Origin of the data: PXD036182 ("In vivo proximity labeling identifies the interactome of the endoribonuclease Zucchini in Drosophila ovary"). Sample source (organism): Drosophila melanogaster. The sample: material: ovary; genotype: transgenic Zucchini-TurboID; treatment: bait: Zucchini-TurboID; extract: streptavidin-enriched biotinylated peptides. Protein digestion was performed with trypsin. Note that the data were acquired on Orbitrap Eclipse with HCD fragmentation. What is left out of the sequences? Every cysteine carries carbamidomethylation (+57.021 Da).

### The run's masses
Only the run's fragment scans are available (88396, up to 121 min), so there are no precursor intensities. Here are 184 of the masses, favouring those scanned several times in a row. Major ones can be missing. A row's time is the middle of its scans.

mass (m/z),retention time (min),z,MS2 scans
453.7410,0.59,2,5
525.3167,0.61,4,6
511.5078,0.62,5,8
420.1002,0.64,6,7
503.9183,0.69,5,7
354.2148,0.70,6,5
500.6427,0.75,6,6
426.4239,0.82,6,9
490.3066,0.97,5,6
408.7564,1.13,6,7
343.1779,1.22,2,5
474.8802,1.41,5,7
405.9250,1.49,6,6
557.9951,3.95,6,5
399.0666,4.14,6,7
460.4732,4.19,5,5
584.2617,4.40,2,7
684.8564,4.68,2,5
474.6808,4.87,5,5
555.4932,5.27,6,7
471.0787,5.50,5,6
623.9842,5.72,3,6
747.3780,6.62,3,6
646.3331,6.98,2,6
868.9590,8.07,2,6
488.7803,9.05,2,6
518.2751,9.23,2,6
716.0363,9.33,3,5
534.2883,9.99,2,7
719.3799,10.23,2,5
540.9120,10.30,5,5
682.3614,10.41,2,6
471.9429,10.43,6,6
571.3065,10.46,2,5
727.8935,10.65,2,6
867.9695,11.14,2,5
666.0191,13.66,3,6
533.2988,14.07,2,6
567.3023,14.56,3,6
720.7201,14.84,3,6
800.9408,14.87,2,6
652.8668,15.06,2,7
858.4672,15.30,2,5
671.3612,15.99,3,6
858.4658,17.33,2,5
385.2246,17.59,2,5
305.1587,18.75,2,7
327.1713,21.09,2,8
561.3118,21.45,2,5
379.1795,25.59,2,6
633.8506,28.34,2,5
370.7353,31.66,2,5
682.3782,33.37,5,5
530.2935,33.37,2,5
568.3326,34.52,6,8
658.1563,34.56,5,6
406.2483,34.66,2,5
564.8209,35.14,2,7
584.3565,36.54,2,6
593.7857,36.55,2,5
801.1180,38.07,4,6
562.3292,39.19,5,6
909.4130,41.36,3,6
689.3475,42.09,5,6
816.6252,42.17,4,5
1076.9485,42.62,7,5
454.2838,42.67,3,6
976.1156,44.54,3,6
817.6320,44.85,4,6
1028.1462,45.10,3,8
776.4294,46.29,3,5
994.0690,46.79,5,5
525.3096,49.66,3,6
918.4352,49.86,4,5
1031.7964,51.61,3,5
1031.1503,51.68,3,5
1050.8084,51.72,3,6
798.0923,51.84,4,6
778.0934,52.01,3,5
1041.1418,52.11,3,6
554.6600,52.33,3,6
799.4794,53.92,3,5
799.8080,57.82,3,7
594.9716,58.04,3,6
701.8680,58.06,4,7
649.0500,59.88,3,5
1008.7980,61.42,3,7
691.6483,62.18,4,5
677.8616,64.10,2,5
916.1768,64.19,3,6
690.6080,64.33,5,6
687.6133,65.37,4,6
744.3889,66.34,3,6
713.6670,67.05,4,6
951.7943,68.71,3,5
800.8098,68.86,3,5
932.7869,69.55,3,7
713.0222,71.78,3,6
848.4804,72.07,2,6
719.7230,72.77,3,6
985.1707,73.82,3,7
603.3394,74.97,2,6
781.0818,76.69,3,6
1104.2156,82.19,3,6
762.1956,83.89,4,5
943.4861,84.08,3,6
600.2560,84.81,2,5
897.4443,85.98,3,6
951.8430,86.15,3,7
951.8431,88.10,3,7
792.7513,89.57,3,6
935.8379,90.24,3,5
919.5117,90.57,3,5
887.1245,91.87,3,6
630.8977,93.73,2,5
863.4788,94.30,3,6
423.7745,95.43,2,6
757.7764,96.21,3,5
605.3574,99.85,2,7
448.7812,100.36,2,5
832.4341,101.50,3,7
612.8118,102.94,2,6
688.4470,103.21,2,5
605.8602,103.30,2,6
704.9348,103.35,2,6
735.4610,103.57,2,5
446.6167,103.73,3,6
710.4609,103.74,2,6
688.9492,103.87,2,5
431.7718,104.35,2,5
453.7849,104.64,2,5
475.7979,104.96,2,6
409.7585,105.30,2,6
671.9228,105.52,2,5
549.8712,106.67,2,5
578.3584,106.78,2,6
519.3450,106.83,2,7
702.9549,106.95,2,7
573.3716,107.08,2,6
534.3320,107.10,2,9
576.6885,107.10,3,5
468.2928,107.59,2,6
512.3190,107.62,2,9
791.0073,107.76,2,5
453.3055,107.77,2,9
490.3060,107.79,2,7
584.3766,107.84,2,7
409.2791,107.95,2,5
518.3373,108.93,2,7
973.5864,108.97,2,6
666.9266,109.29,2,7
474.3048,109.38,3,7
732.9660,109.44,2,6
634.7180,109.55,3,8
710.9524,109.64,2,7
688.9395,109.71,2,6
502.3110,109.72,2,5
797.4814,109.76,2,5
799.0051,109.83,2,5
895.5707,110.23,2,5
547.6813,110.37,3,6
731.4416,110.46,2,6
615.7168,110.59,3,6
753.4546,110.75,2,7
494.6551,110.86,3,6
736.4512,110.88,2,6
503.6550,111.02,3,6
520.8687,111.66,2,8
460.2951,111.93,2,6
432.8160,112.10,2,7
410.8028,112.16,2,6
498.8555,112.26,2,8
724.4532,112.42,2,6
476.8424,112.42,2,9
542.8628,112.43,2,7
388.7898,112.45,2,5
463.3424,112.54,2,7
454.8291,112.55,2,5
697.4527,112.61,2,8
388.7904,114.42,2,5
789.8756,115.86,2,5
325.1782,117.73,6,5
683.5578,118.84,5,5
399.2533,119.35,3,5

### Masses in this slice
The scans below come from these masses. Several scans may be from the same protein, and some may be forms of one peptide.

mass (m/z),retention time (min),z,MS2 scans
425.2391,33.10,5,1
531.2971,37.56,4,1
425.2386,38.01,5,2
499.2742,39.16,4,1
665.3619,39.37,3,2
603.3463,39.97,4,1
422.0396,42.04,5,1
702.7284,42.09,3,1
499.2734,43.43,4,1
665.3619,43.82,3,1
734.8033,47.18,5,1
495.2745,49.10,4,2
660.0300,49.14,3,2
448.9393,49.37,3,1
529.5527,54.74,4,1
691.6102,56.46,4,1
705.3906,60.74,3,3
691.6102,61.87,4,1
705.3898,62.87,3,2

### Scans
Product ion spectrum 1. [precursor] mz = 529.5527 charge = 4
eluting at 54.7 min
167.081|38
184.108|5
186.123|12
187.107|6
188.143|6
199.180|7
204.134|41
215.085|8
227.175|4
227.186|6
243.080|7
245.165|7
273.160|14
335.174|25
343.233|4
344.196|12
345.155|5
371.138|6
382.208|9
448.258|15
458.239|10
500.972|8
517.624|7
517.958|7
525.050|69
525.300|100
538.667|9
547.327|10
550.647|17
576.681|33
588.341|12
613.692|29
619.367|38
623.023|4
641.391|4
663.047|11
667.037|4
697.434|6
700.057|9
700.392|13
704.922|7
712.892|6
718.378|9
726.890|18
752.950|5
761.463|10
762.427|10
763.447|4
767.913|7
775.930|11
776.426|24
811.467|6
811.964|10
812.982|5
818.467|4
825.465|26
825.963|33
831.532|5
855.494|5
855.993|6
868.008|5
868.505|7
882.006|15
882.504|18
Ion assignments: 204.134 [y2 +GK]; 335.174 [y3 +M]; 448.258 [y4 +L]; 547.327 [y5 +V]; 500.972 [y14^3]; 538.667 [y15^3 +I]; 576.681 [y16^3 +N]; 619.367 [y17^3 +Q]; 663.047 [y18^3 +M]; 186.123 [y2-H2O]; 187.107 [y2-NH3]; 243.080 [b2-NH3]; 371.138 [b3-NH3]; 726.890 [b13-NH3^2]; 775.930 [b14-H2O^2]; 776.426 [b14-NH3^2]; 825.465 [b15-H2O^2]; 825.963 [b15-NH3^2]; 882.006 [b16-H2O^2]; 882.504 [b16-NH3^2]; 525.050 [parent-H2O^4]; 525.300 [parent-NH3^4]
Likeliest peptide: QMQNIRTSLRGLAVVLMGK, probability 99%
Source protein: Large ribosomal subunit protein uL10 (RpLP0, P19889)

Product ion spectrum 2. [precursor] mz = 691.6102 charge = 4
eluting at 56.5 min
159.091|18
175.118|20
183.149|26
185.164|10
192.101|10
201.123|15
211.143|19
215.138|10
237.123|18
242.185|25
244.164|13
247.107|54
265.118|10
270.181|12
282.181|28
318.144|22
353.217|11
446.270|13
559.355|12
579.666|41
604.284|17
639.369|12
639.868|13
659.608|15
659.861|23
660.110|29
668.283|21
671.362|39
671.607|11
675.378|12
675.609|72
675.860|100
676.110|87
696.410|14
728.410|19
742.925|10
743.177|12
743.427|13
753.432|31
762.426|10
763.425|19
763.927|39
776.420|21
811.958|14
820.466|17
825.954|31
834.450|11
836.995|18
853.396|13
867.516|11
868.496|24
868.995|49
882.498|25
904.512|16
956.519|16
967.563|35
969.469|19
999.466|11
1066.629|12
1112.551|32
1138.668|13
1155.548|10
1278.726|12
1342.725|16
Ion assignments: 175.118 [y1 +R]; 668.283 [y5]; 853.396 [y7 +GK]; 776.420 [b14^2]; 825.954 [b15^2 +V]; 882.498 [b16^2 +L]; 604.284 [y5-CH4SO]; 675.609 [parent-CH4SO^4]; 675.860 [parent-CH4SO^4+i]; 676.110 [parent-CH4SO^4+2i]
Likeliest peptide: [-17.0265]-QMQNIRTSLRGLAVVLM[+15.9949]GKNTM[+15.9949]MR, probability 50% or [-17.0265]-QMQNIRTSLRGLAVVLM[+15.9949]GKNTMM[+15.9949]R, probability 40%
Positional isomers that this scan does not fully resolve.
Source protein: Large ribosomal subunit protein uL10 (RpLP0, P19889)
Probable second peptide in the scan: YTAPLAIGM[+15.9949]AVTLGHLGTIR (3+, m/z 691.05): 265.118 [b2]; 446.270 [y4]; 559.355 [y5]; 696.410 [y6]; 753.432 [y7]; 967.563 [y9]; 1066.629 [y10]

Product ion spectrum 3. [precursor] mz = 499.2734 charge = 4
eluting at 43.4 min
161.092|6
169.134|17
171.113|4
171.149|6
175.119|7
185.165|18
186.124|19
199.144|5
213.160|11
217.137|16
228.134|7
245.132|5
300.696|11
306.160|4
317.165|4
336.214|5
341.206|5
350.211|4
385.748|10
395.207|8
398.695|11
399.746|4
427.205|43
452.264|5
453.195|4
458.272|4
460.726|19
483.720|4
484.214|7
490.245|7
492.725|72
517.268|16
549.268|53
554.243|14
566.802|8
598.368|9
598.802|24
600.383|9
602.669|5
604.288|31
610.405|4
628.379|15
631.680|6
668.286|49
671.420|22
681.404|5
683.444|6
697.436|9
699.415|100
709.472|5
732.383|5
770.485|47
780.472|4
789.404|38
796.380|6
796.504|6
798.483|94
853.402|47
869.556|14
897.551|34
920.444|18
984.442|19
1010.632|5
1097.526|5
Ion assignments: 175.119 [y1 +R]; 306.160 [y2 +M]; 453.195 [y3 +M[+15.9949]]; 554.243 [y4 +T]; 668.286 [y5 +N]; 796.380 [y6 +K]; 398.695 [y6^2]; 853.402 [y7 +G]; 427.205 [y7^2]; 984.442 [y8 +M]; 492.725 [y8^2]; 1097.526 [y9 +L]; 549.268 [y9^2]; 598.802 [y10^2 +V]; 602.669 [y16^3]; 631.680 [y17^3 +S]; 458.272 [b4]; 628.379 [b6 +GL]; 699.415 [b7 +A]; 350.211 [b7^2]; 798.483 [b8 +V]; 399.746 [b8^2]; 897.551 [b9 +V]; 1010.632 [b10 +L]; 490.245 [y4-CH4SO]; 604.288 [y5-CH4SO]; 732.383 [y6-CH4SO]; 789.404 [y7-CH4SO]; 395.207 [y7-CH4SO^2]; 920.444 [y8-CH4SO]; 460.726 [y8-CH4SO^2]; 483.720 [y8-H2O^2]; 484.214 [y8-NH3^2]; 517.268 [y9-CH4SO^2]; 566.802 [y10-CH4SO^2]; 681.404 [b7-H2O]; 341.206 [b7-H2O^2]; 780.472 [b8-H2O]; 161.092 [a2]; 600.383 [a6]; 671.420 [a7]; 770.485 [a8]; 869.556 [a9]; 171.113 [int GL]; 171.149 [int VV-CO]; 185.165 [int VL-CO]; 186.124 [int GK]; 199.144 [int VV]; 213.160 [int VL]; 217.137 [int LM-CO]; 245.132 [int LM]; 317.165 [int MGK]
Likeliest peptide: TSLRGLAVVLMGKNTM[+15.9949]MR, probability 80% or TSLRGLAVVLMGKNTMM[+15.9949]R, probability 15%
Positional isomers that this scan does not fully resolve.
Source protein: Large ribosomal subunit protein uL10 (RpLP0, P19889)

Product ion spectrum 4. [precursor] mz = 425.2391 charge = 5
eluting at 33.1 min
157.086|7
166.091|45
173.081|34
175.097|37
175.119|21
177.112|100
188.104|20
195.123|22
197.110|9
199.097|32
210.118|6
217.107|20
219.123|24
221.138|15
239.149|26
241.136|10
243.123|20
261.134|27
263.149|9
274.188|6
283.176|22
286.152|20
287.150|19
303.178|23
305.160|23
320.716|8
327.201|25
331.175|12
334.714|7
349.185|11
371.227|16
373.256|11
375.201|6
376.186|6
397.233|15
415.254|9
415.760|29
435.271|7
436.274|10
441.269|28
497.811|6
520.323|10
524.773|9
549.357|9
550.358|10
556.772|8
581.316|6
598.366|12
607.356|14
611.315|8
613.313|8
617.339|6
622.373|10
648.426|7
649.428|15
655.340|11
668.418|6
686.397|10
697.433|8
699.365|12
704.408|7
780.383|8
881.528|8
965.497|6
Ion assignments: 780.383 [y6]; 965.497 [y8 +GK]; 556.772 [y9^2 +M[+15.9949]]; 613.313 [y10^2 +L]; 524.773 [y9-CH4SO^2]; 581.316 [y10-CH4SO^2]
Likeliest peptide: TSLRGLAVVLM[+15.9949]GKNTMMRK, probability 60%
Source protein: Large ribosomal subunit protein uL10 (RpLP0, P19889), if the peptide is right

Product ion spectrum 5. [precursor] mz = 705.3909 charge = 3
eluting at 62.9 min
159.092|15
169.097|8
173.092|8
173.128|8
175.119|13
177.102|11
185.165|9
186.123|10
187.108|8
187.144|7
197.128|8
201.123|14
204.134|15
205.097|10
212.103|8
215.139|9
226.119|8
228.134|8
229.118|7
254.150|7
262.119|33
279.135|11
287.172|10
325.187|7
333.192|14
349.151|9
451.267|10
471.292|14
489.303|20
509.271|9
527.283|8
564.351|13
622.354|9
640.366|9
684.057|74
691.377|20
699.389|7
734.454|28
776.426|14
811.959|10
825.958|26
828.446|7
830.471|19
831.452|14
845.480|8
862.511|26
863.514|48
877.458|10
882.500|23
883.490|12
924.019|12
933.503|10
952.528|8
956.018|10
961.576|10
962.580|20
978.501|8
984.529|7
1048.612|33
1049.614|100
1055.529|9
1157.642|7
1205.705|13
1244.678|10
Ion assignments: 204.134 [y2 +GK]; 1055.529 [b9]; 691.377 [b12^2 +RGL]; 776.426 [b14^2 +AV]; 825.958 [b15^2 +V]; 882.500 [b16^2 +L]; 956.018 [b17^2 +M[+15.9949]]; 984.529 [b18^2 +G]; 186.123 [y2-H2O]; 187.108 [y2-NH3]; 287.172 [y3-CH4SO]; 863.514 [y16-H2O^2]; 684.057 [parent-CH4SO^3]; 699.389 [parent-H2O^3]
Likeliest peptide: [-17.0265]-QMQNIRTSLRGLAVVLM[+15.9949]GK, probability 90%
Source protein: Large ribosomal subunit protein uL10 (RpLP0, P19889)
Probable second peptide in the scan: GFGVSVQGIIIYR (2+, m/z 704.90): 175.119 [y1]; 205.097 [b2]; 262.119 [b3]; 451.267 [y3]; 564.351 [y4]; 734.454 [y6]; 862.511 [y7]; 961.576 [y8]; 1048.612 [y9]

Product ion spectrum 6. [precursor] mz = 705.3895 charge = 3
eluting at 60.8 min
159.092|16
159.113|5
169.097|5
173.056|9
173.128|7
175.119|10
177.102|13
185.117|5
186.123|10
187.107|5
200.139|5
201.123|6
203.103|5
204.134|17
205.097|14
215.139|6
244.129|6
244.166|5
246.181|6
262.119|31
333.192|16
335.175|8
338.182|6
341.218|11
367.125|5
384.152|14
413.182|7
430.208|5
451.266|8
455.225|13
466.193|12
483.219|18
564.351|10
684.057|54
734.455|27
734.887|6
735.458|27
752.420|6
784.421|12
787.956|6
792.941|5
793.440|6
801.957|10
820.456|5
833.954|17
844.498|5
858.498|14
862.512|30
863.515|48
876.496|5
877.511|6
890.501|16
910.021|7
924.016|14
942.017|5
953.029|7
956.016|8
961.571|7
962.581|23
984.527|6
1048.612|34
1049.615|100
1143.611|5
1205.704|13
The same precursor as scan 5, but 2 min earlier. A modification may sit on another residue here, which would move the fragments between the two sites. Shared peaks include that scan's b17^2, b18^2 and y2.
Ion assignments: 204.134 [y2 +GK]; 335.175 [y3 +M]; 734.887 [b13^2]; 784.421 [b14^2 +V]; 833.954 [b15^2 +V]; 890.501 [b16^2 +L]; 956.016 [b17^2 +M]; 984.527 [b18^2 +G]; 186.123 [y2-H2O]; 187.107 [y2-NH3]; 684.057 [parent-CH4SO^3]
Likeliest peptide: [-17.0265]-QM[+15.9949]QNIRTSLRGLAVVLMGK, probability 90%
Source protein: Large ribosomal subunit protein uL10 (RpLP0, P19889)
Probable second peptide in the scan: GFGVSVQGIIIYR (2+, m/z 704.90): 175.119 [y1]; 205.097 [b2]; 262.119 [b3]; 338.182 [y2]; 451.266 [y3]; 564.351 [y4]; 734.455 [y6]; 862.512 [y7]; 1048.612 [y9]

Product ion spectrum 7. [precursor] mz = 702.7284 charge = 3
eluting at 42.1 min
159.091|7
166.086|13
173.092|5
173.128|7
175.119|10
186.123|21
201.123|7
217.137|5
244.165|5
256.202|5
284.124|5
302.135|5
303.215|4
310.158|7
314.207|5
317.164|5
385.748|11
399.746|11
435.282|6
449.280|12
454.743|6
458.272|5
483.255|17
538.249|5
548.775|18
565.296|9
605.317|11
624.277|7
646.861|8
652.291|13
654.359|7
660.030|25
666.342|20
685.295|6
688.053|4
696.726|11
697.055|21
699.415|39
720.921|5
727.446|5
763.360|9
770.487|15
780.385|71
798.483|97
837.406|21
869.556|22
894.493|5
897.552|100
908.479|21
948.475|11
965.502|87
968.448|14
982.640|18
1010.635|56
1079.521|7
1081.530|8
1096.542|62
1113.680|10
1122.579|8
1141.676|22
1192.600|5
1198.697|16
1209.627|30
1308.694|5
Ion assignments: 303.215 [y2 +RK]; 565.296 [y4 +MM]; 666.342 [y5 +T]; 780.385 [y6 +N]; 908.479 [y7 +K]; 454.743 [y7^2]; 965.502 [y8 +G]; 483.255 [y8^2]; 1096.542 [y9 +M]; 548.775 [y9^2]; 1209.627 [y10 +L]; 605.317 [y10^2]; 1308.694 [y11 +V]; 458.272 [b4]; 699.415 [b7 +GLA]; 798.483 [b8 +V]; 399.746 [b8^2]; 897.552 [b9 +V]; 449.280 [b9^2]; 1010.635 [b10 +L]; 1141.676 [b11 +M]; 1198.697 [b12 +G]; 720.921 [b14^2 +KN]; 763.360 [y6-NH3]; 948.475 [y8-NH3]; 1079.521 [y9-NH3]; 1192.600 [y10-NH3]; 894.493 [y16-NH3^2]; 770.487 [a8]; 869.556 [a9]; 982.640 [a10]; 1113.680 [a11]; 696.726 [parent-H2O^3]; 697.055 [parent-NH3^3]; 173.128 [int SL-CO]; 186.123 [int GK]; 201.123 [int SL]; 317.164 [int MGK]
Likeliest peptide: TSLRGLAVVLMGKNTMMRK, probability 99%
Source protein: Large ribosomal subunit protein uL10 (RpLP0, P19889)

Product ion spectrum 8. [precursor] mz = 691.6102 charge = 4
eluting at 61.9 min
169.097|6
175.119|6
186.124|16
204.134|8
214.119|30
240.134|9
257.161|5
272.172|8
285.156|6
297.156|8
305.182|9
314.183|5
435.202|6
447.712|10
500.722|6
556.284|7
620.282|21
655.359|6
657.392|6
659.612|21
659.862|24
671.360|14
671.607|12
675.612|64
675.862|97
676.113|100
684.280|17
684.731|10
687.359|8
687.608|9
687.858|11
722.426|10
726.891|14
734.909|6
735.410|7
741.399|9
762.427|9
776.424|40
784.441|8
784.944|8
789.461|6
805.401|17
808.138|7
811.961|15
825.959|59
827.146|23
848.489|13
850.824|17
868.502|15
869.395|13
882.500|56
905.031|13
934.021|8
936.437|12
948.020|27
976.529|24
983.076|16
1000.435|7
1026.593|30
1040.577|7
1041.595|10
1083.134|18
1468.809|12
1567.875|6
Relative to scan 5, this peptide measures about 649.26 Da heavier. Shared peaks include scan 5's b14^2, b15^2 and b16^2.
Ion assignments: 175.119 [y1 +R]; 684.280 [y5]; 869.395 [y7 +GK]; 435.202 [y7^2]; 1000.435 [y8 +M]; 500.722 [y8^2]; 726.891 [b13^2]; 776.424 [b14^2 +V]; 825.959 [b15^2 +V]; 882.500 [b16^2 +L]; 948.020 [b17^2 +M]; 976.529 [b18^2 +G]; 1040.577 [b19^2 +K]; 620.282 [y5-CH4SO]; 805.401 [y7-CH4SO]; 936.437 [y8-CH4SO]; 675.612 [parent-CH4SO^4]; 687.359 [parent-NH3^4]; 675.862 [parent-CH4SO^4+i]; 676.113 [parent-CH4SO^4+2i]; 687.608 [parent-NH3^4+i]; 687.858 [parent-NH3^4+2i]
Likeliest peptide: [-17.0265]-QMQNIRTSLRGLAVVLMGKNTM[+15.9949]M[+15.9949]R, probability 90%
Source protein: Large ribosomal subunit protein uL10 (RpLP0, P19889)

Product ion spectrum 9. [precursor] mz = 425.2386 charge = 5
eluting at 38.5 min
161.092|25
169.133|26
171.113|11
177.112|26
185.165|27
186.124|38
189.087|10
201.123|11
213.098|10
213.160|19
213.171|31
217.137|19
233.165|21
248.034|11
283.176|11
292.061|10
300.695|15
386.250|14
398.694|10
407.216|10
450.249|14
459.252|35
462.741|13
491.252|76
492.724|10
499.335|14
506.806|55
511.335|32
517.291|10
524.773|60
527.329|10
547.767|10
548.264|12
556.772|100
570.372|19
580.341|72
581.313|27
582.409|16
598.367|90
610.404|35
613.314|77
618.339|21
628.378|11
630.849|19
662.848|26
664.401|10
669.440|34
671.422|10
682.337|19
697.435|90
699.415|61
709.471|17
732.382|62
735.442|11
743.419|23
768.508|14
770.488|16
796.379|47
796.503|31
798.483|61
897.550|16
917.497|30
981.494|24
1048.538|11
Compared with scan 7, the neutral mass is about 15.99 Da heavier. The peaks in common include that scan's b7, b8 and b9. Shifted by that mass, divided by the ion's charge: scan 7's y5 to 682.337, y6 to 796.379, y7^2 to 462.741, y8 to 981.494, y8^2 to 491.252.
Ion assignments: 450.249 [y3 +M[+15.9949]RK]; 682.337 [y5 +TM]; 796.379 [y6 +N]; 398.694 [y6^2]; 462.741 [y7^2 +K]; 981.494 [y8 +G]; 491.252 [y8^2]; 556.772 [y9^2 +M]; 613.314 [y10^2 +L]; 662.848 [y11^2 +V]; 189.087 [b2 +TS]; 628.378 [b6]; 699.415 [b7 +A]; 798.483 [b8 +V]; 897.550 [b9 +V]; 386.250 [y3-CH4SO]; 517.291 [y4-CH4SO]; 618.339 [y5-CH4SO]; 732.382 [y6-CH4SO]; 917.497 [y8-CH4SO]; 459.252 [y8-CH4SO^2]; 1048.538 [y9-CH4SO]; 524.773 [y9-CH4SO^2]; 547.767 [y9-H2O^2]; 548.264 [y9-NH3^2]; 581.313 [y10-CH4SO^2]; 630.849 [y11-CH4SO^2]; 161.092 [a2]; 671.422 [a7]; 770.488 [a8]
Likeliest peptide: TSLRGLAVVLMGKNTMM[+15.9949]RK, probability 80% or TSLRGLAVVLMGKNTM[+15.9949]MRK, probability 20%
Positional isomers that this scan does not fully resolve.
Source protein: Large ribosomal subunit protein uL10 (RpLP0, P19889)

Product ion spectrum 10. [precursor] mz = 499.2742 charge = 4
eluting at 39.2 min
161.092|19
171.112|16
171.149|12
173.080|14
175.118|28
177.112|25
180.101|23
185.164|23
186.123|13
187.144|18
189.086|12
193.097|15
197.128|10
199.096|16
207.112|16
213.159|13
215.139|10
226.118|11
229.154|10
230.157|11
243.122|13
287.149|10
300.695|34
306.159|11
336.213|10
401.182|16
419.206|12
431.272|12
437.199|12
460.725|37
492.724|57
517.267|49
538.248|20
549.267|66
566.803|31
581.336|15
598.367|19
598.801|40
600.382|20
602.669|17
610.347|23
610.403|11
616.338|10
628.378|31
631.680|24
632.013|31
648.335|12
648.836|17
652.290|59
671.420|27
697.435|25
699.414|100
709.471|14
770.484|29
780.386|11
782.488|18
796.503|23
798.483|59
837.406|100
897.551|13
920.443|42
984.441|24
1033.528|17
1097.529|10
Relative to scan 7, the neutral mass is about 112.10 Da lighter. The peaks in common include scan 7's b7, b8 and b9. Shifted by that mass, divided by the ion's charge: that scan's y9 to 984.441 (y8 here), y9^2 to 492.724 (y8^2 here), y10 to 1097.529 (y9 here), y10^2 to 549.267 (y9^2 here).
Ion assignments: 175.118 [y1 +R]; 306.159 [y2 +M]; 437.199 [y3 +M]; 538.248 [y4 +T]; 652.290 [y5 +N]; 780.386 [y6 +K]; 837.406 [y7 +G]; 419.206 [y7^2]; 984.441 [y8 +M[+15.9949]]; 492.724 [y8^2]; 1097.529 [y9 +L]; 549.267 [y9^2]; 598.801 [y10^2 +V]; 648.335 [y11^2 +V]; 602.669 [y16^3]; 631.680 [y17^3 +S]; 189.086 [b2 +TS]; 628.378 [b6]; 699.414 [b7 +A]; 798.483 [b8 +V]; 897.551 [b9 +V]; 920.443 [y8-CH4SO]; 460.725 [y8-CH4SO^2]; 1033.528 [y9-CH4SO]; 517.267 [y9-CH4SO^2]; 566.803 [y10-CH4SO^2]; 616.338 [y11-CH4SO^2]; 161.092 [a2]; 600.382 [a6]; 671.420 [a7]; 770.484 [a8]; 171.112 [int GL]; 185.164 [int VL-CO]; 186.123 [int GK]; 213.159 [int VL]; 632.013 [y17^3+i]; 648.836 [y11^2+i]
Likeliest peptide: TSLRGLAVVLM[+15.9949]GKNTMMR, probability 99%
Source protein: Large ribosomal subunit protein uL10 (RpLP0, P19889)

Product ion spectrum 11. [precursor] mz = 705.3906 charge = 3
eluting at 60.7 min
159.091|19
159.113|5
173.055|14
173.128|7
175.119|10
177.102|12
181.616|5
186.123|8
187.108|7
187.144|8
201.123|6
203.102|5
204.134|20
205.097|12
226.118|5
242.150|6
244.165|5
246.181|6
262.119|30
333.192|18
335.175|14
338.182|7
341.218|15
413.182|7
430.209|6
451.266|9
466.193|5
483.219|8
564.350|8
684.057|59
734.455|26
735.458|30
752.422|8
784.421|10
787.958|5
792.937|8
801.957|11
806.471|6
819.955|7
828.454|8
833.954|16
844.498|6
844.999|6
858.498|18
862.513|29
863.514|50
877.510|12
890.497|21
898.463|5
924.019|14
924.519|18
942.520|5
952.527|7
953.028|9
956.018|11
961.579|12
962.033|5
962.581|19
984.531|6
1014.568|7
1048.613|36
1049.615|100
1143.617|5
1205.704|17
Same precursor as scan 5, but 2 min earlier. A modification may sit on another residue here, which would move the fragments between the two sites. Recurring here: scan 5's b17^2, b18^2 and y2.
Ion assignments: 204.134 [y2 +GK]; 335.175 [y3 +M]; 784.421 [b14^2]; 833.954 [b15^2 +V]; 890.497 [b16^2 +L]; 956.018 [b17^2 +M]; 984.531 [b18^2 +G]; 186.123 [y2-H2O]; 187.108 [y2-NH3]; 684.057 [parent-CH4SO^3]
Likeliest peptide: [-17.0265]-QM[+15.9949]QNIRTSLRGLAVVLMGK, probability 90%
Source protein: Large ribosomal subunit protein uL10 (RpLP0, P19889)
Probable second peptide in the scan: GFGVSVQGIIIYR (2+, m/z 704.90): 175.119 [y1]; 205.097 [b2]; 262.119 [b3]; 338.182 [y2]; 451.266 [y3]; 564.350 [y4]; 734.455 [y6]; 862.513 [y7]; 961.579 [y8]; 1048.613 [y9]

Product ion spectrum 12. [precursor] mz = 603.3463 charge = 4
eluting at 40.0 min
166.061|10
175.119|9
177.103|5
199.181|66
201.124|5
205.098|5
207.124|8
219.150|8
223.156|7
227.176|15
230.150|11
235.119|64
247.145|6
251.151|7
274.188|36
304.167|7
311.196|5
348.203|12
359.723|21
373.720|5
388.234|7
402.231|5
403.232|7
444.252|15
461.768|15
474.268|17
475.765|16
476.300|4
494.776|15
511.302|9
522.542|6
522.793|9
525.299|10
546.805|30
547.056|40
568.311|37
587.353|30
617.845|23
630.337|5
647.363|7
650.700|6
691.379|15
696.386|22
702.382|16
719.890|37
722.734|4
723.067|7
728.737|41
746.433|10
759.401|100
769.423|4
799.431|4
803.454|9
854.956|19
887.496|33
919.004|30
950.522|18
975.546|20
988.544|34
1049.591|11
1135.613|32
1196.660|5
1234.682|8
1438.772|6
Ion assignments: 175.119 [y1 +R]; 274.188 [y2 +V]; 403.232 [y3 +E]; 474.268 [y4 +A]; 587.353 [y5 +L]; 702.382 [y6 +D]; 759.401 [y7 +G]; 887.496 [y8 +K]; 444.252 [y8^2]; 988.544 [y9 +T]; 494.776 [y9^2]; 1135.613 [y10 +F]; 568.311 [y10^2]; 1234.682 [y11 +V]; 617.845 [y11^2]; 691.379 [y12^2 +F]; 1438.772 [y13 +G]; 719.890 [y13^2]; 769.423 [y14^2 +V]; 854.956 [y16^2 +GN]; 919.004 [y17^2 +K]; 975.546 [y18^2 +I]; 650.700 [y18^3]; 696.386 [y19^3 +H]; 522.542 [y19^4]; 728.737 [y20^3 +P]; 546.805 [y20^4]; 227.176 [b2 +LL]; 199.181 [a2]; 177.103 [int GF-CO]; 205.098 [int GF]; 207.124 [int PH-CO]; 219.150 [int FV-CO]; 223.156 [int HI-CO]; 230.150 [int TK]; 235.119 [int PH]; 247.145 [int FV]; 251.151 [int HI]; 304.167 [int VGF]; 348.203 [int LPH]; 476.300 [int PHIK]; 647.363 [int PHIKGN]; 522.793 [y19^4+i]; 547.056 [y20^4+i]
Likeliest peptide: LLPHIKGNVGFVFTKGDLAEVR, probability 99%
Source protein: Large ribosomal subunit protein uL10 (RpLP0, P19889)

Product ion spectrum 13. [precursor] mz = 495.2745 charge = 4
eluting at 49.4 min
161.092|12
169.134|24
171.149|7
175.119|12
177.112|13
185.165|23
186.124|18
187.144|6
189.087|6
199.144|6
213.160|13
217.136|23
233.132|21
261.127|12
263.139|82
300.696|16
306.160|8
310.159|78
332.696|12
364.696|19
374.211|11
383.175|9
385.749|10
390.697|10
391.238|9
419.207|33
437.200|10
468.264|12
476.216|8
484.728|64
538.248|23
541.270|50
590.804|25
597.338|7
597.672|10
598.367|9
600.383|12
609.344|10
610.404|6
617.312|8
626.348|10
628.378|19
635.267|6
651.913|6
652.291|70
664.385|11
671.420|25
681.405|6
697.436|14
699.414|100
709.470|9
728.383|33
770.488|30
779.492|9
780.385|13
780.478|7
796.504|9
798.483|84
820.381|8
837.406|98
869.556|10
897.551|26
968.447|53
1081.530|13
Against scan 10, this peptide measures about 16.00 Da lighter. The peaks in common include that scan's y1, y2, y3, y4, y5, y6, y7 and y7^2. Shifted by that mass, divided by the ion's charge: that scan's y8 to 968.447, y8^2 to 484.728, y9 to 1081.530, y9^2 to 541.270, y10^2 to 590.804.
Ion assignments: 175.119 [y1 +R]; 306.160 [y2 +M]; 437.200 [y3 +M]; 538.248 [y4 +T]; 652.291 [y5 +N]; 780.385 [y6 +K]; 390.697 [y6^2]; 837.406 [y7 +G]; 419.207 [y7^2]; 968.447 [y8 +M]; 484.728 [y8^2]; 1081.530 [y9 +L]; 541.270 [y9^2]; 590.804 [y10^2 +V]; 597.338 [y16^3]; 626.348 [y17^3 +S]; 189.087 [b2 +TS]; 628.378 [b6]; 699.414 [b7 +A]; 798.483 [b8 +V]; 897.551 [b9 +V]; 635.267 [y5-NH3]; 820.381 [y7-NH3]; 476.216 [y8-NH3^2]; 681.405 [b7-H2O]; 780.478 [b8-H2O]; 161.092 [a2]; 600.383 [a6]; 671.420 [a7]; 770.488 [a8]; 869.556 [a9]; 171.149 [int VV-CO]; 185.165 [int VL-CO]; 186.124 [int GK]; 199.144 [int VV]; 213.160 [int VL]; 597.672 [y16^3+i]
Likeliest peptide: TSLRGLAVVLMGKNTMMR, probability 99%
Source protein: Large ribosomal subunit protein uL10 (RpLP0, P19889)

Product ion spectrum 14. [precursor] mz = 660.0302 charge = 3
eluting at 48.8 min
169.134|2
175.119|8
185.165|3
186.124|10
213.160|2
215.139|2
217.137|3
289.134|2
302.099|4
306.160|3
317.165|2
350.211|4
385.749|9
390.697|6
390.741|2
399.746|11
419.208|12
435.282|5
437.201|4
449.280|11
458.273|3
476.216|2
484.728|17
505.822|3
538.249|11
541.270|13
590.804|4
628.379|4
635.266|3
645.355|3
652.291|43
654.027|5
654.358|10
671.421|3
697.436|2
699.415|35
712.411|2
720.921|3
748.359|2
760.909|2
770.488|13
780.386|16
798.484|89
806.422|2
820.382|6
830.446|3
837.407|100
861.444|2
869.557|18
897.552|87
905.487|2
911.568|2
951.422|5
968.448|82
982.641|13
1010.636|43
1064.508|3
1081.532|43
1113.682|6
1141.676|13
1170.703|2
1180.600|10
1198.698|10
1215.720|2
The same neutral mass as scan 13, in a different charge state. Recurring here: that scan's y6^2, y7, y7^2, y8, y8^2, y9, y9^2 and y10^2.
Ion assignments: 175.119 [y1 +R]; 306.160 [y2 +M]; 437.201 [y3 +M]; 538.249 [y4 +T]; 652.291 [y5 +N]; 780.386 [y6 +K]; 390.697 [y6^2]; 837.407 [y7 +G]; 419.208 [y7^2]; 968.448 [y8 +M]; 484.728 [y8^2]; 1081.532 [y9 +L]; 541.270 [y9^2]; 1180.600 [y10 +V]; 590.804 [y10^2]; 760.909 [y14^2]; 458.273 [b4]; 628.379 [b6 +GL]; 699.415 [b7 +A]; 350.211 [b7^2]; 798.484 [b8 +V]; 399.746 [b8^2]; 897.552 [b9 +V]; 449.280 [b9^2]; 1010.636 [b10 +L]; 505.822 [b10^2]; 1141.676 [b11 +M]; 1198.698 [b12 +G]; 720.921 [b14^2 +KN]; 289.134 [y2-NH3]; 635.266 [y5-NH3]; 820.382 [y7-NH3]; 951.422 [y8-NH3]; 476.216 [y8-NH3^2]; 1064.508 [y9-NH3]; 830.446 [y15-NH3^2]; 390.741 [b8-H2O^2]; 712.411 [b14-NH3^2]; 671.421 [a7]; 770.488 [a8]; 869.557 [a9]; 982.641 [a10]; 1113.682 [a11]; 1170.703 [a12]; 654.027 [parent-H2O^3]; 654.358 [parent-NH3^3]; 185.165 [int VL-CO]; 186.124 [int GK]; 213.160 [int VL]; 317.165 [int MGK]
Likeliest peptide: TSLRGLAVVLMGKNTMMR, probability 99%
Source protein: Large ribosomal subunit protein uL10 (RpLP0, P19889)

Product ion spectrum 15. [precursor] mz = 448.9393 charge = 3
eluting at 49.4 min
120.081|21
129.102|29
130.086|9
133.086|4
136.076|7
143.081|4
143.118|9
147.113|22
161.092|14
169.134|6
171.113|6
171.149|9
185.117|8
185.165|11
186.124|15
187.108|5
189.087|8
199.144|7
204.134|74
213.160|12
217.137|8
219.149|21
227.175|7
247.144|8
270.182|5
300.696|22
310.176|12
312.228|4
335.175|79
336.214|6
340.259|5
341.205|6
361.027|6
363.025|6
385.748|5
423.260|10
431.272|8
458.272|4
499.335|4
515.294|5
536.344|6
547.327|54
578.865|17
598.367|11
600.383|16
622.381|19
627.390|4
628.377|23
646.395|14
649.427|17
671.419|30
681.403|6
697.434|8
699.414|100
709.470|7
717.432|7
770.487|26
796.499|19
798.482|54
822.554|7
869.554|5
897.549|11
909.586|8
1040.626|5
Against scan 14, this peptide measures about 633.27 Da lighter. Shared peaks include that scan's b4, b6, b7, b8 and b9. Moved by the same mass: that scan's y6 to 147.113 (y1 here), y7 to 204.134 (y2 here), y8 to 335.175 (y3 here), y10 to 547.327 (y5 here).
Ion assignments: 147.113 [y1 +K]; 204.134 [y2 +G]; 335.175 [y3 +M]; 547.327 [y5 +VL]; 646.395 [y6 +V]; 717.432 [y7 +A]; 578.865 [y11^2]; 622.381 [y12^2 +S]; 189.087 [b2 +TS]; 458.272 [b4 +LR]; 515.294 [b5 +G]; 628.377 [b6 +L]; 699.414 [b7 +A]; 798.482 [b8 +V]; 897.549 [b9 +V]; 129.102 [y1-H2O]; 130.086 [y1-NH3]; 186.124 [y2-H2O]; 187.108 [y2-NH3]; 681.403 [b7-H2O]; 341.205 [b7-H2O^2]; 161.092 [a2]; 600.383 [a6]; 671.419 [a7]; 770.487 [a8]; 869.554 [a9]; 143.118 [int GL-CO]; 171.113 [int GL]; 171.149 [int VV-CO]; 185.165 [int VL-CO]; 199.144 [int VV]; 213.160 [int VL]; 270.182 [int AVV]; 312.228 [int VVL]
Likeliest peptide: TSLRGLAVVLMGK, probability 99%
Source protein: Large ribosomal subunit protein uL10 (RpLP0, P19889)
Probable second peptide in the scan: VFLILYK (2+, m/z 448.29): 247.144 [b2]; 310.176 [y2]; 423.260 [y3]; 536.344 [y4]; 649.427 [y5]; 796.499 [y6]

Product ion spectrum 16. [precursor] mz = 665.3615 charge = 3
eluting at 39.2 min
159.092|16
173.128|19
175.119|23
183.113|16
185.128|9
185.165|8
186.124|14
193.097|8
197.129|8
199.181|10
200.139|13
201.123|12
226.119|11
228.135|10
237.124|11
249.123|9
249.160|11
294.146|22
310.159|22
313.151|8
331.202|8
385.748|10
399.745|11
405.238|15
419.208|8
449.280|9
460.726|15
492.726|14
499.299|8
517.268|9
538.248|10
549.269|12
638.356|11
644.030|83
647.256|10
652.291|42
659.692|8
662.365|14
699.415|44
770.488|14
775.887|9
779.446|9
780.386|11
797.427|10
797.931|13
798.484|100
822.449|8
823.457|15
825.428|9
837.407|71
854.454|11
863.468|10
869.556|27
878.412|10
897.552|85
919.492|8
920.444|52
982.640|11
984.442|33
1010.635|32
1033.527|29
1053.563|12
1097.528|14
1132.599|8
The same neutral mass as scan 10, in a different charge state and at about the same time. The peaks in common include that scan's y5, y6, y7, y7^2, y8, y8^2, y9 and y9^2.
Ion assignments: 175.119 [y1 +R]; 538.248 [y4 +TMM]; 652.291 [y5 +N]; 780.386 [y6 +K]; 837.407 [y7 +G]; 419.208 [y7^2]; 984.442 [y8 +M[+15.9949]]; 492.726 [y8^2]; 1097.528 [y9 +L]; 549.269 [y9^2]; 699.415 [b7]; 798.484 [b8 +V]; 399.745 [b8^2]; 897.552 [b9 +V]; 449.280 [b9^2]; 1010.635 [b10 +L]; 779.446 [b15^2]; 920.444 [y8-CH4SO]; 460.726 [y8-CH4SO^2]; 1033.527 [y9-CH4SO]; 517.268 [y9-CH4SO^2]; 1132.599 [y10-CH4SO]; 770.488 [a8]; 869.556 [a9]; 982.640 [a10]; 644.030 [parent-CH4SO^3]; 659.692 [parent-NH3^3]; 173.128 [int SL-CO]; 183.113 [int SL-H2O]; 185.128 [int LA]; 186.124 [int GK]; 201.123 [int SL]
Likeliest peptide: TSLRGLAVVLM[+15.9949]GKNTMMR, probability 99%
Source protein: Large ribosomal subunit protein uL10 (RpLP0, P19889)

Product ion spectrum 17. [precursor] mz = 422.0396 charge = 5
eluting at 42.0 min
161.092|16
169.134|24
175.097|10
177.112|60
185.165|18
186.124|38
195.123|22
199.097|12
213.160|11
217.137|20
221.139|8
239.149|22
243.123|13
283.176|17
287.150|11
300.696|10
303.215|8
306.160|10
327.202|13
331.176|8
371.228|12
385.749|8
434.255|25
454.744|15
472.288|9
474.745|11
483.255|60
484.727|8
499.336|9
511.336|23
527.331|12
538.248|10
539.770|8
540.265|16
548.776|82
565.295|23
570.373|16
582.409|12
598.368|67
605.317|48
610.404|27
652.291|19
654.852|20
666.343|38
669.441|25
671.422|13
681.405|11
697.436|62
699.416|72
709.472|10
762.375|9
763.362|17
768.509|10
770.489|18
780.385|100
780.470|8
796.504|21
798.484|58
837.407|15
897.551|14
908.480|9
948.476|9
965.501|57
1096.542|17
Same neutral mass as scan 7, in a different charge state and at about the same time. The peaks in common include that scan's y6, y7, y7^2, y8, y8^2, y9, y9^2 and y10^2.
Ion assignments: 303.215 [y2 +RK]; 434.255 [y3 +M]; 565.295 [y4 +M]; 666.343 [y5 +T]; 780.385 [y6 +N]; 908.480 [y7 +K]; 454.744 [y7^2]; 965.501 [y8 +G]; 483.255 [y8^2]; 1096.542 [y9 +M]; 548.776 [y9^2]; 605.317 [y10^2 +L]; 654.852 [y11^2 +V]; 699.416 [b7]; 798.484 [b8 +V]; 897.551 [b9 +V]; 762.375 [y6-H2O]; 763.362 [y6-NH3]; 948.476 [y8-NH3]; 474.745 [y8-NH3^2]; 539.770 [y9-H2O^2]; 540.265 [y9-NH3^2]; 681.405 [b7-H2O]; 780.470 [b8-H2O]; 161.092 [a2]; 671.422 [a7]; 770.489 [a8]; 185.165 [int VL-CO]; 186.124 [int GK]; 213.160 [int VL]
Likeliest peptide: TSLRGLAVVLMGKNTMMRK, probability 99%
Source protein: Large ribosomal subunit protein uL10 (RpLP0, P19889)

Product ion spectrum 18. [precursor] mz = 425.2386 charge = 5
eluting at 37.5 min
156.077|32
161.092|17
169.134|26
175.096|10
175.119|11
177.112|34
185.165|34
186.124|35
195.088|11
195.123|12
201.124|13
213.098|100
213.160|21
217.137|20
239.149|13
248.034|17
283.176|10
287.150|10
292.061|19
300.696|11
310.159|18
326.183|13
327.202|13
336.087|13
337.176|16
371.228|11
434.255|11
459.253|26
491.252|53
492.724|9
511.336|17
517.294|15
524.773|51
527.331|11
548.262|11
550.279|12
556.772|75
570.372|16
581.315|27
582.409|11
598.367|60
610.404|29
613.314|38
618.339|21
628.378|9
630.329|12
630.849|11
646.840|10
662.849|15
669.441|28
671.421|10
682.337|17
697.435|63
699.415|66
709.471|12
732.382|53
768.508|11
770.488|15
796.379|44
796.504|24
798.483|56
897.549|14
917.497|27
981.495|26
Relative to scan 7, this peptide measures about 15.99 Da heavier. The peaks in common include that scan's b7, b8 and b9. Moved by the same mass, divided by the ion's charge: scan 7's y5 to 682.337, y6 to 796.379, y8 to 981.495, y8^2 to 491.252, y9^2 to 556.772.
Ion assignments: 434.255 [y3 +MRK]; 682.337 [y5 +TM[+15.9949]]; 796.379 [y6 +N]; 981.495 [y8 +GK]; 491.252 [y8^2]; 556.772 [y9^2 +M]; 613.314 [y10^2 +L]; 662.849 [y11^2 +V]; 628.378 [b6]; 699.415 [b7 +A]; 798.483 [b8 +V]; 897.549 [b9 +V]; 517.294 [y4-CH4SO]; 618.339 [y5-CH4SO]; 732.382 [y6-CH4SO]; 917.497 [y8-CH4SO]; 459.253 [y8-CH4SO^2]; 524.773 [y9-CH4SO^2]; 548.262 [y9-NH3^2]; 581.315 [y10-CH4SO^2]; 630.849 [y11-CH4SO^2]; 161.092 [a2]; 671.421 [a7]; 770.488 [a8]
Likeliest peptide: TSLRGLAVVLMGKNTM[+15.9949]MRK, probability 80% or TSLRGLAVVLMGKNTMM[+15.9949]RK, probability 20%
Positional isomers that this scan does not fully resolve.
Source protein: Large ribosomal subunit protein uL10 (RpLP0, P19889)

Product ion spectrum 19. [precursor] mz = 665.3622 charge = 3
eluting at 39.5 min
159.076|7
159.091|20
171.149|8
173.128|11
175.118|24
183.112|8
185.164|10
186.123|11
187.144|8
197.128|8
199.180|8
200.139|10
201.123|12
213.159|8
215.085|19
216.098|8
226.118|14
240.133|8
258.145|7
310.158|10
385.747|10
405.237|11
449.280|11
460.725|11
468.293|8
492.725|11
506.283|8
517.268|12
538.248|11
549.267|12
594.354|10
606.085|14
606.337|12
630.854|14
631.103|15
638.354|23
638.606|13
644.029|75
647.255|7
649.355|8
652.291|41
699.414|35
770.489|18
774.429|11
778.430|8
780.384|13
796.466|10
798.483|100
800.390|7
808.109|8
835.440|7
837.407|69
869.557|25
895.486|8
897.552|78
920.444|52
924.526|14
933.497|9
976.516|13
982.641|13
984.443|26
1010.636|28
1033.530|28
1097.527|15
The same precursor as scan 16 and at about the same time. Shared peaks include that scan's y4, y5, y6, y7, y8, y8^2, y9 and y9^2.
Ion assignments: 175.118 [y1 +R]; 538.248 [y4 +TMM]; 652.291 [y5 +N]; 780.384 [y6 +K]; 837.407 [y7 +G]; 984.443 [y8 +M[+15.9949]]; 492.725 [y8^2]; 1097.527 [y9 +L]; 549.267 [y9^2]; 699.414 [b7]; 798.483 [b8 +V]; 897.552 [b9 +V]; 449.280 [b9^2]; 1010.636 [b10 +L]; 920.444 [y8-CH4SO]; 460.725 [y8-CH4SO^2]; 1033.530 [y9-CH4SO]; 517.268 [y9-CH4SO^2]; 770.489 [a8]; 869.557 [a9]; 982.641 [a10]; 644.029 [parent-CH4SO^3]; 173.128 [int SL-CO]; 183.112 [int SL-H2O]; 185.164 [int VL-CO]; 186.123 [int GK]; 201.123 [int SL]; 213.159 [int VL]; 216.098 [int NT]
Likeliest peptide: TSLRGLAVVLM[+15.9949]GKNTMMR, probability 99%
Source protein: Large ribosomal subunit protein uL10 (RpLP0, P19889)

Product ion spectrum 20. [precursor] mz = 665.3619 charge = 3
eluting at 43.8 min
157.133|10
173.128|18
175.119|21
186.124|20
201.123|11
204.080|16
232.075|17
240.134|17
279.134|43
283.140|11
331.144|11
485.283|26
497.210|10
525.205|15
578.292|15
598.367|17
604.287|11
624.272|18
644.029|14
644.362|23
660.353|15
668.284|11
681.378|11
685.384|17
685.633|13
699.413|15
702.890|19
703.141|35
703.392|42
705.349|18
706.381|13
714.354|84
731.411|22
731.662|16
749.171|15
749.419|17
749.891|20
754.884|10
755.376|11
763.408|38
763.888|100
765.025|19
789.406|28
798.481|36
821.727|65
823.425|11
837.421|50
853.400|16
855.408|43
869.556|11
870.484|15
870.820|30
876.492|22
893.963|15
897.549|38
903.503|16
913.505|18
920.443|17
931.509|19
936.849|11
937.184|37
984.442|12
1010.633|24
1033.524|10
Same precursor as scan 19, but 4 min later. A modification may sit on another residue here, which would move the fragments between the two sites. The peaks in common include that scan's b7, b8, b9, b10, y1 and y8.
Ion assignments: 175.119 [y1 +R]; 668.284 [y5]; 853.400 [y7 +GK]; 984.442 [y8 +M]; 903.503 [y16^2]; 699.413 [b7]; 798.481 [b8 +V]; 897.549 [b9 +V]; 1010.633 [b10 +L]; 604.287 [y5-CH4SO]; 789.406 [y7-CH4SO]; 920.443 [y8-CH4SO]; 1033.524 [y9-CH4SO]; 869.556 [a9]; 644.029 [parent-CH4SO^3]; 644.362 [parent-CH4SO^3+i]
Likeliest peptide: TSLRGLAVVLMGKNTM[+15.9949]MR, probability 50% or TSLRGLAVVLMGKNTMM[+15.9949]R, probability 40%
Positional isomers that this scan does not fully resolve.
Source protein: Large ribosomal subunit protein uL10 (RpLP0, P19889)

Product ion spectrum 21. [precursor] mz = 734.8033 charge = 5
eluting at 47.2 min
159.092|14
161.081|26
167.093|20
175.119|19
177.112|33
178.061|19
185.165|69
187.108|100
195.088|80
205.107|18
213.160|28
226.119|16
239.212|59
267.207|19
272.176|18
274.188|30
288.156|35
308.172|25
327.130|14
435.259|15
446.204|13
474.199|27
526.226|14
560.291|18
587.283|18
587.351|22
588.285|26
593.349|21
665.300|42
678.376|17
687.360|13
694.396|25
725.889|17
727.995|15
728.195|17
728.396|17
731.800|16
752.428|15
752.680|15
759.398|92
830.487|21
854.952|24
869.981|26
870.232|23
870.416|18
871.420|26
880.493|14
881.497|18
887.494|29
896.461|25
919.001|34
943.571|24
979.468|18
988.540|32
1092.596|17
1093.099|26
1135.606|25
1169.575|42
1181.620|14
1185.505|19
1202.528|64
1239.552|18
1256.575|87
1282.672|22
Against scan 12, this peptide measures about 1259.62 Da heavier. Shared peaks include scan 12's y2, y5, y7, y8, y9, y10, y16^2 and y17^2.
Ion assignments: 175.119 [y1 +R]; 274.188 [y2 +V]; 587.351 [y5 +LAE]; 759.398 [y7 +GD]; 887.494 [y8 +K]; 988.540 [y9 +T]; 1135.606 [y10 +F]; 854.952 [y16^2]; 919.001 [y17^2 +K]; 1092.596 [y20^2 +PHI]; 195.088 [b2 +GH]; 308.172 [b3 +L]; 665.300 [b6 +ENN]; 687.360 [b12^2]; 167.093 [a2]; 1093.099 [y20^2+i]
Likeliest peptide: GHLENNPQLEKLLPHIKGNVGFVFTKGDLAEVR, probability 90%
Source protein: Large ribosomal subunit protein uL10 (RpLP0, P19889)

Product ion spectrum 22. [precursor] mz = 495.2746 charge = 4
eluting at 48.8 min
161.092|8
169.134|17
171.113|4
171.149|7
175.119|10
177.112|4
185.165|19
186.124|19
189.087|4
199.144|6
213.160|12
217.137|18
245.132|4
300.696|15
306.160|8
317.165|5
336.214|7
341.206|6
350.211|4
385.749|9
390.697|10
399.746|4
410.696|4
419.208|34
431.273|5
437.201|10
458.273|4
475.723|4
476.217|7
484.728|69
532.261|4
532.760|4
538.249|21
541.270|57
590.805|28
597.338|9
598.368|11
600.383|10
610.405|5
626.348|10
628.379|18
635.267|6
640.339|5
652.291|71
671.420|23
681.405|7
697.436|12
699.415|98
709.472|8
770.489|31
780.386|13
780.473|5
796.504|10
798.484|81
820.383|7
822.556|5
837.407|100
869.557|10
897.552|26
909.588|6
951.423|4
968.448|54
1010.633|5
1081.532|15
The same precursor as scan 13. The peaks in common include scan 13's y7^2, y8, y8^2, y9, y9^2, y10^2, y16^3 and y17^3.
Ion assignments: 175.119 [y1 +R]; 306.160 [y2 +M]; 437.201 [y3 +M]; 538.249 [y4 +T]; 652.291 [y5 +N]; 780.386 [y6 +K]; 390.697 [y6^2]; 837.407 [y7 +G]; 419.208 [y7^2]; 968.448 [y8 +M]; 484.728 [y8^2]; 1081.532 [y9 +L]; 541.270 [y9^2]; 590.805 [y10^2 +V]; 640.339 [y11^2 +V]; 597.338 [y16^3]; 626.348 [y17^3 +S]; 189.087 [b2 +TS]; 458.273 [b4 +LR]; 628.379 [b6 +GL]; 699.415 [b7 +A]; 350.211 [b7^2]; 798.484 [b8 +V]; 399.746 [b8^2]; 897.552 [b9 +V]; 1010.633 [b10 +L]; 635.267 [y5-NH3]; 820.383 [y7-NH3]; 410.696 [y7-NH3^2]; 951.423 [y8-NH3]; 475.723 [y8-H2O^2]; 476.217 [y8-NH3^2]; 532.261 [y9-H2O^2]; 532.760 [y9-NH3^2]; 681.405 [b7-H2O]; 341.206 [b7-H2O^2]; 780.473 [b8-H2O]; 161.092 [a2]; 600.383 [a6]; 671.420 [a7]; 770.489 [a8]; 869.557 [a9]; 171.113 [int GL]; 171.149 [int VV-CO]; 185.165 [int VL-CO]; 186.124 [int GK]; 199.144 [int VV]; 213.160 [int VL]; 217.137 [int LM-CO]; 245.132 [int LM]; 317.165 [int MGK]
Likeliest peptide: TSLRGLAVVLMGKNTMMR, probability 99%
Source protein: Large ribosomal subunit protein uL10 (RpLP0, P19889)

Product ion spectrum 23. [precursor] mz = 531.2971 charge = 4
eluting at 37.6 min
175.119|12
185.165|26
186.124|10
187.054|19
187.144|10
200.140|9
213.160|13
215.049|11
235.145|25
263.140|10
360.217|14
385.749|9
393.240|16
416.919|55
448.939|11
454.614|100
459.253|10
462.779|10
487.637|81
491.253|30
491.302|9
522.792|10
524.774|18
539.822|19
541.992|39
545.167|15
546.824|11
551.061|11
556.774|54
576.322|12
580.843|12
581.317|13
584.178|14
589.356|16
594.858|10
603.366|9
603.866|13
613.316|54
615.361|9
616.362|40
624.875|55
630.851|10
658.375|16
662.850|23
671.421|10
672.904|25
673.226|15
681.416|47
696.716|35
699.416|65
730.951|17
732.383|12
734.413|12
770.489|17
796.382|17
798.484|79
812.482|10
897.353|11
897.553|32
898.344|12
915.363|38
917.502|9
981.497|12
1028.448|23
Ion assignments: 796.382 [y6]; 981.497 [y8 +GK]; 491.253 [y8^2]; 556.774 [y9^2 +M]; 613.316 [y10^2 +L]; 662.850 [y11^2 +V]; 699.416 [b7]; 798.484 [b8 +V]; 897.553 [b9 +V]; 732.383 [y6-CH4SO]; 917.502 [y8-CH4SO]; 459.253 [y8-CH4SO^2]; 524.774 [y9-CH4SO^2]; 581.317 [y10-CH4SO^2]; 630.851 [y11-CH4SO^2]; 671.421 [a7]; 770.489 [a8]
Likeliest peptide: TSLRGLAVVLMGKNTM[+15.9949]MRK, probability 45% or TSLRGLAVVLMGKNTMM[+15.9949]RK, probability 40%
Positional isomers that this scan does not fully resolve.
Source protein: Large ribosomal subunit protein uL10 (RpLP0, P19889)

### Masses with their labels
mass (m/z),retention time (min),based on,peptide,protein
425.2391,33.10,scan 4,TSLRGLAVVLM[+15.9949]GKNTMMRK (uncertain),"RpLP0, if the peptide is right"
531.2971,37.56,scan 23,TSLRGLAVVLMGKNTM[+15.9949]MRK (site uncertain),RpLP0
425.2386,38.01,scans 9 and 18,TSLRGLAVVLMGKNTM[+15.9949]MRK (site uncertain),RpLP0
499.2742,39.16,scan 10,TSLRGLAVVLM[+15.9949]GKNTMMR,RpLP0
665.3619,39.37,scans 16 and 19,TSLRGLAVVLM[+15.9949]GKNTMMR,RpLP0
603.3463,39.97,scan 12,LLPHIKGNVGFVFTKGDLAEVR,RpLP0
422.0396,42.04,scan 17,TSLRGLAVVLMGKNTMMRK,RpLP0
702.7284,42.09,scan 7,TSLRGLAVVLMGKNTMMRK,RpLP0
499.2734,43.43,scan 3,TSLRGLAVVLMGKNTM[+15.9949]MR (site uncertain),RpLP0
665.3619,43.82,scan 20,TSLRGLAVVLMGKNTM[+15.9949]MR (site uncertain),RpLP0
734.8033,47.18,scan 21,GHLENNPQLEKLLPHIKGNVGFVFTKGDLAEVR,RpLP0
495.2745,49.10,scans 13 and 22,TSLRGLAVVLMGKNTMMR,RpLP0
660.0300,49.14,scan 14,TSLRGLAVVLMGKNTMMR,RpLP0
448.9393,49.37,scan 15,TSLRGLAVVLMGK,RpLP0
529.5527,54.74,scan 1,QMQNIRTSLRGLAVVLMGK,RpLP0
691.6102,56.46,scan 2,[-17.0265]-QMQNIRTSLRGLAVVLM[+15.9949]GKNTM[+15.9949]MR (site uncertain),RpLP0
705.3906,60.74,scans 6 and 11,[-17.0265]-QM[+15.9949]QNIRTSLRGLAVVLMGK,RpLP0
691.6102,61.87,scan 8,[-17.0265]-QMQNIRTSLRGLAVVLMGKNTM[+15.9949]M[+15.9949]R,RpLP0
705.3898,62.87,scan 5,[-17.0265]-QMQNIRTSLRGLAVVLM[+15.9949]GK,RpLP0

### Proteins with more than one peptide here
- Scans 1, 2, 3, 5, 6, 7, 8, 9, 10, 11, 12, 13, 14, 15, 16, 17, 18, 19, 20, 21, 22 and 23: 7 peptides of Large ribosomal subunit protein uL10 (RpLP0, P19889). These scans cover residues 39-63 and 67-99 of its 317 residues. Scan 4 may belong here too.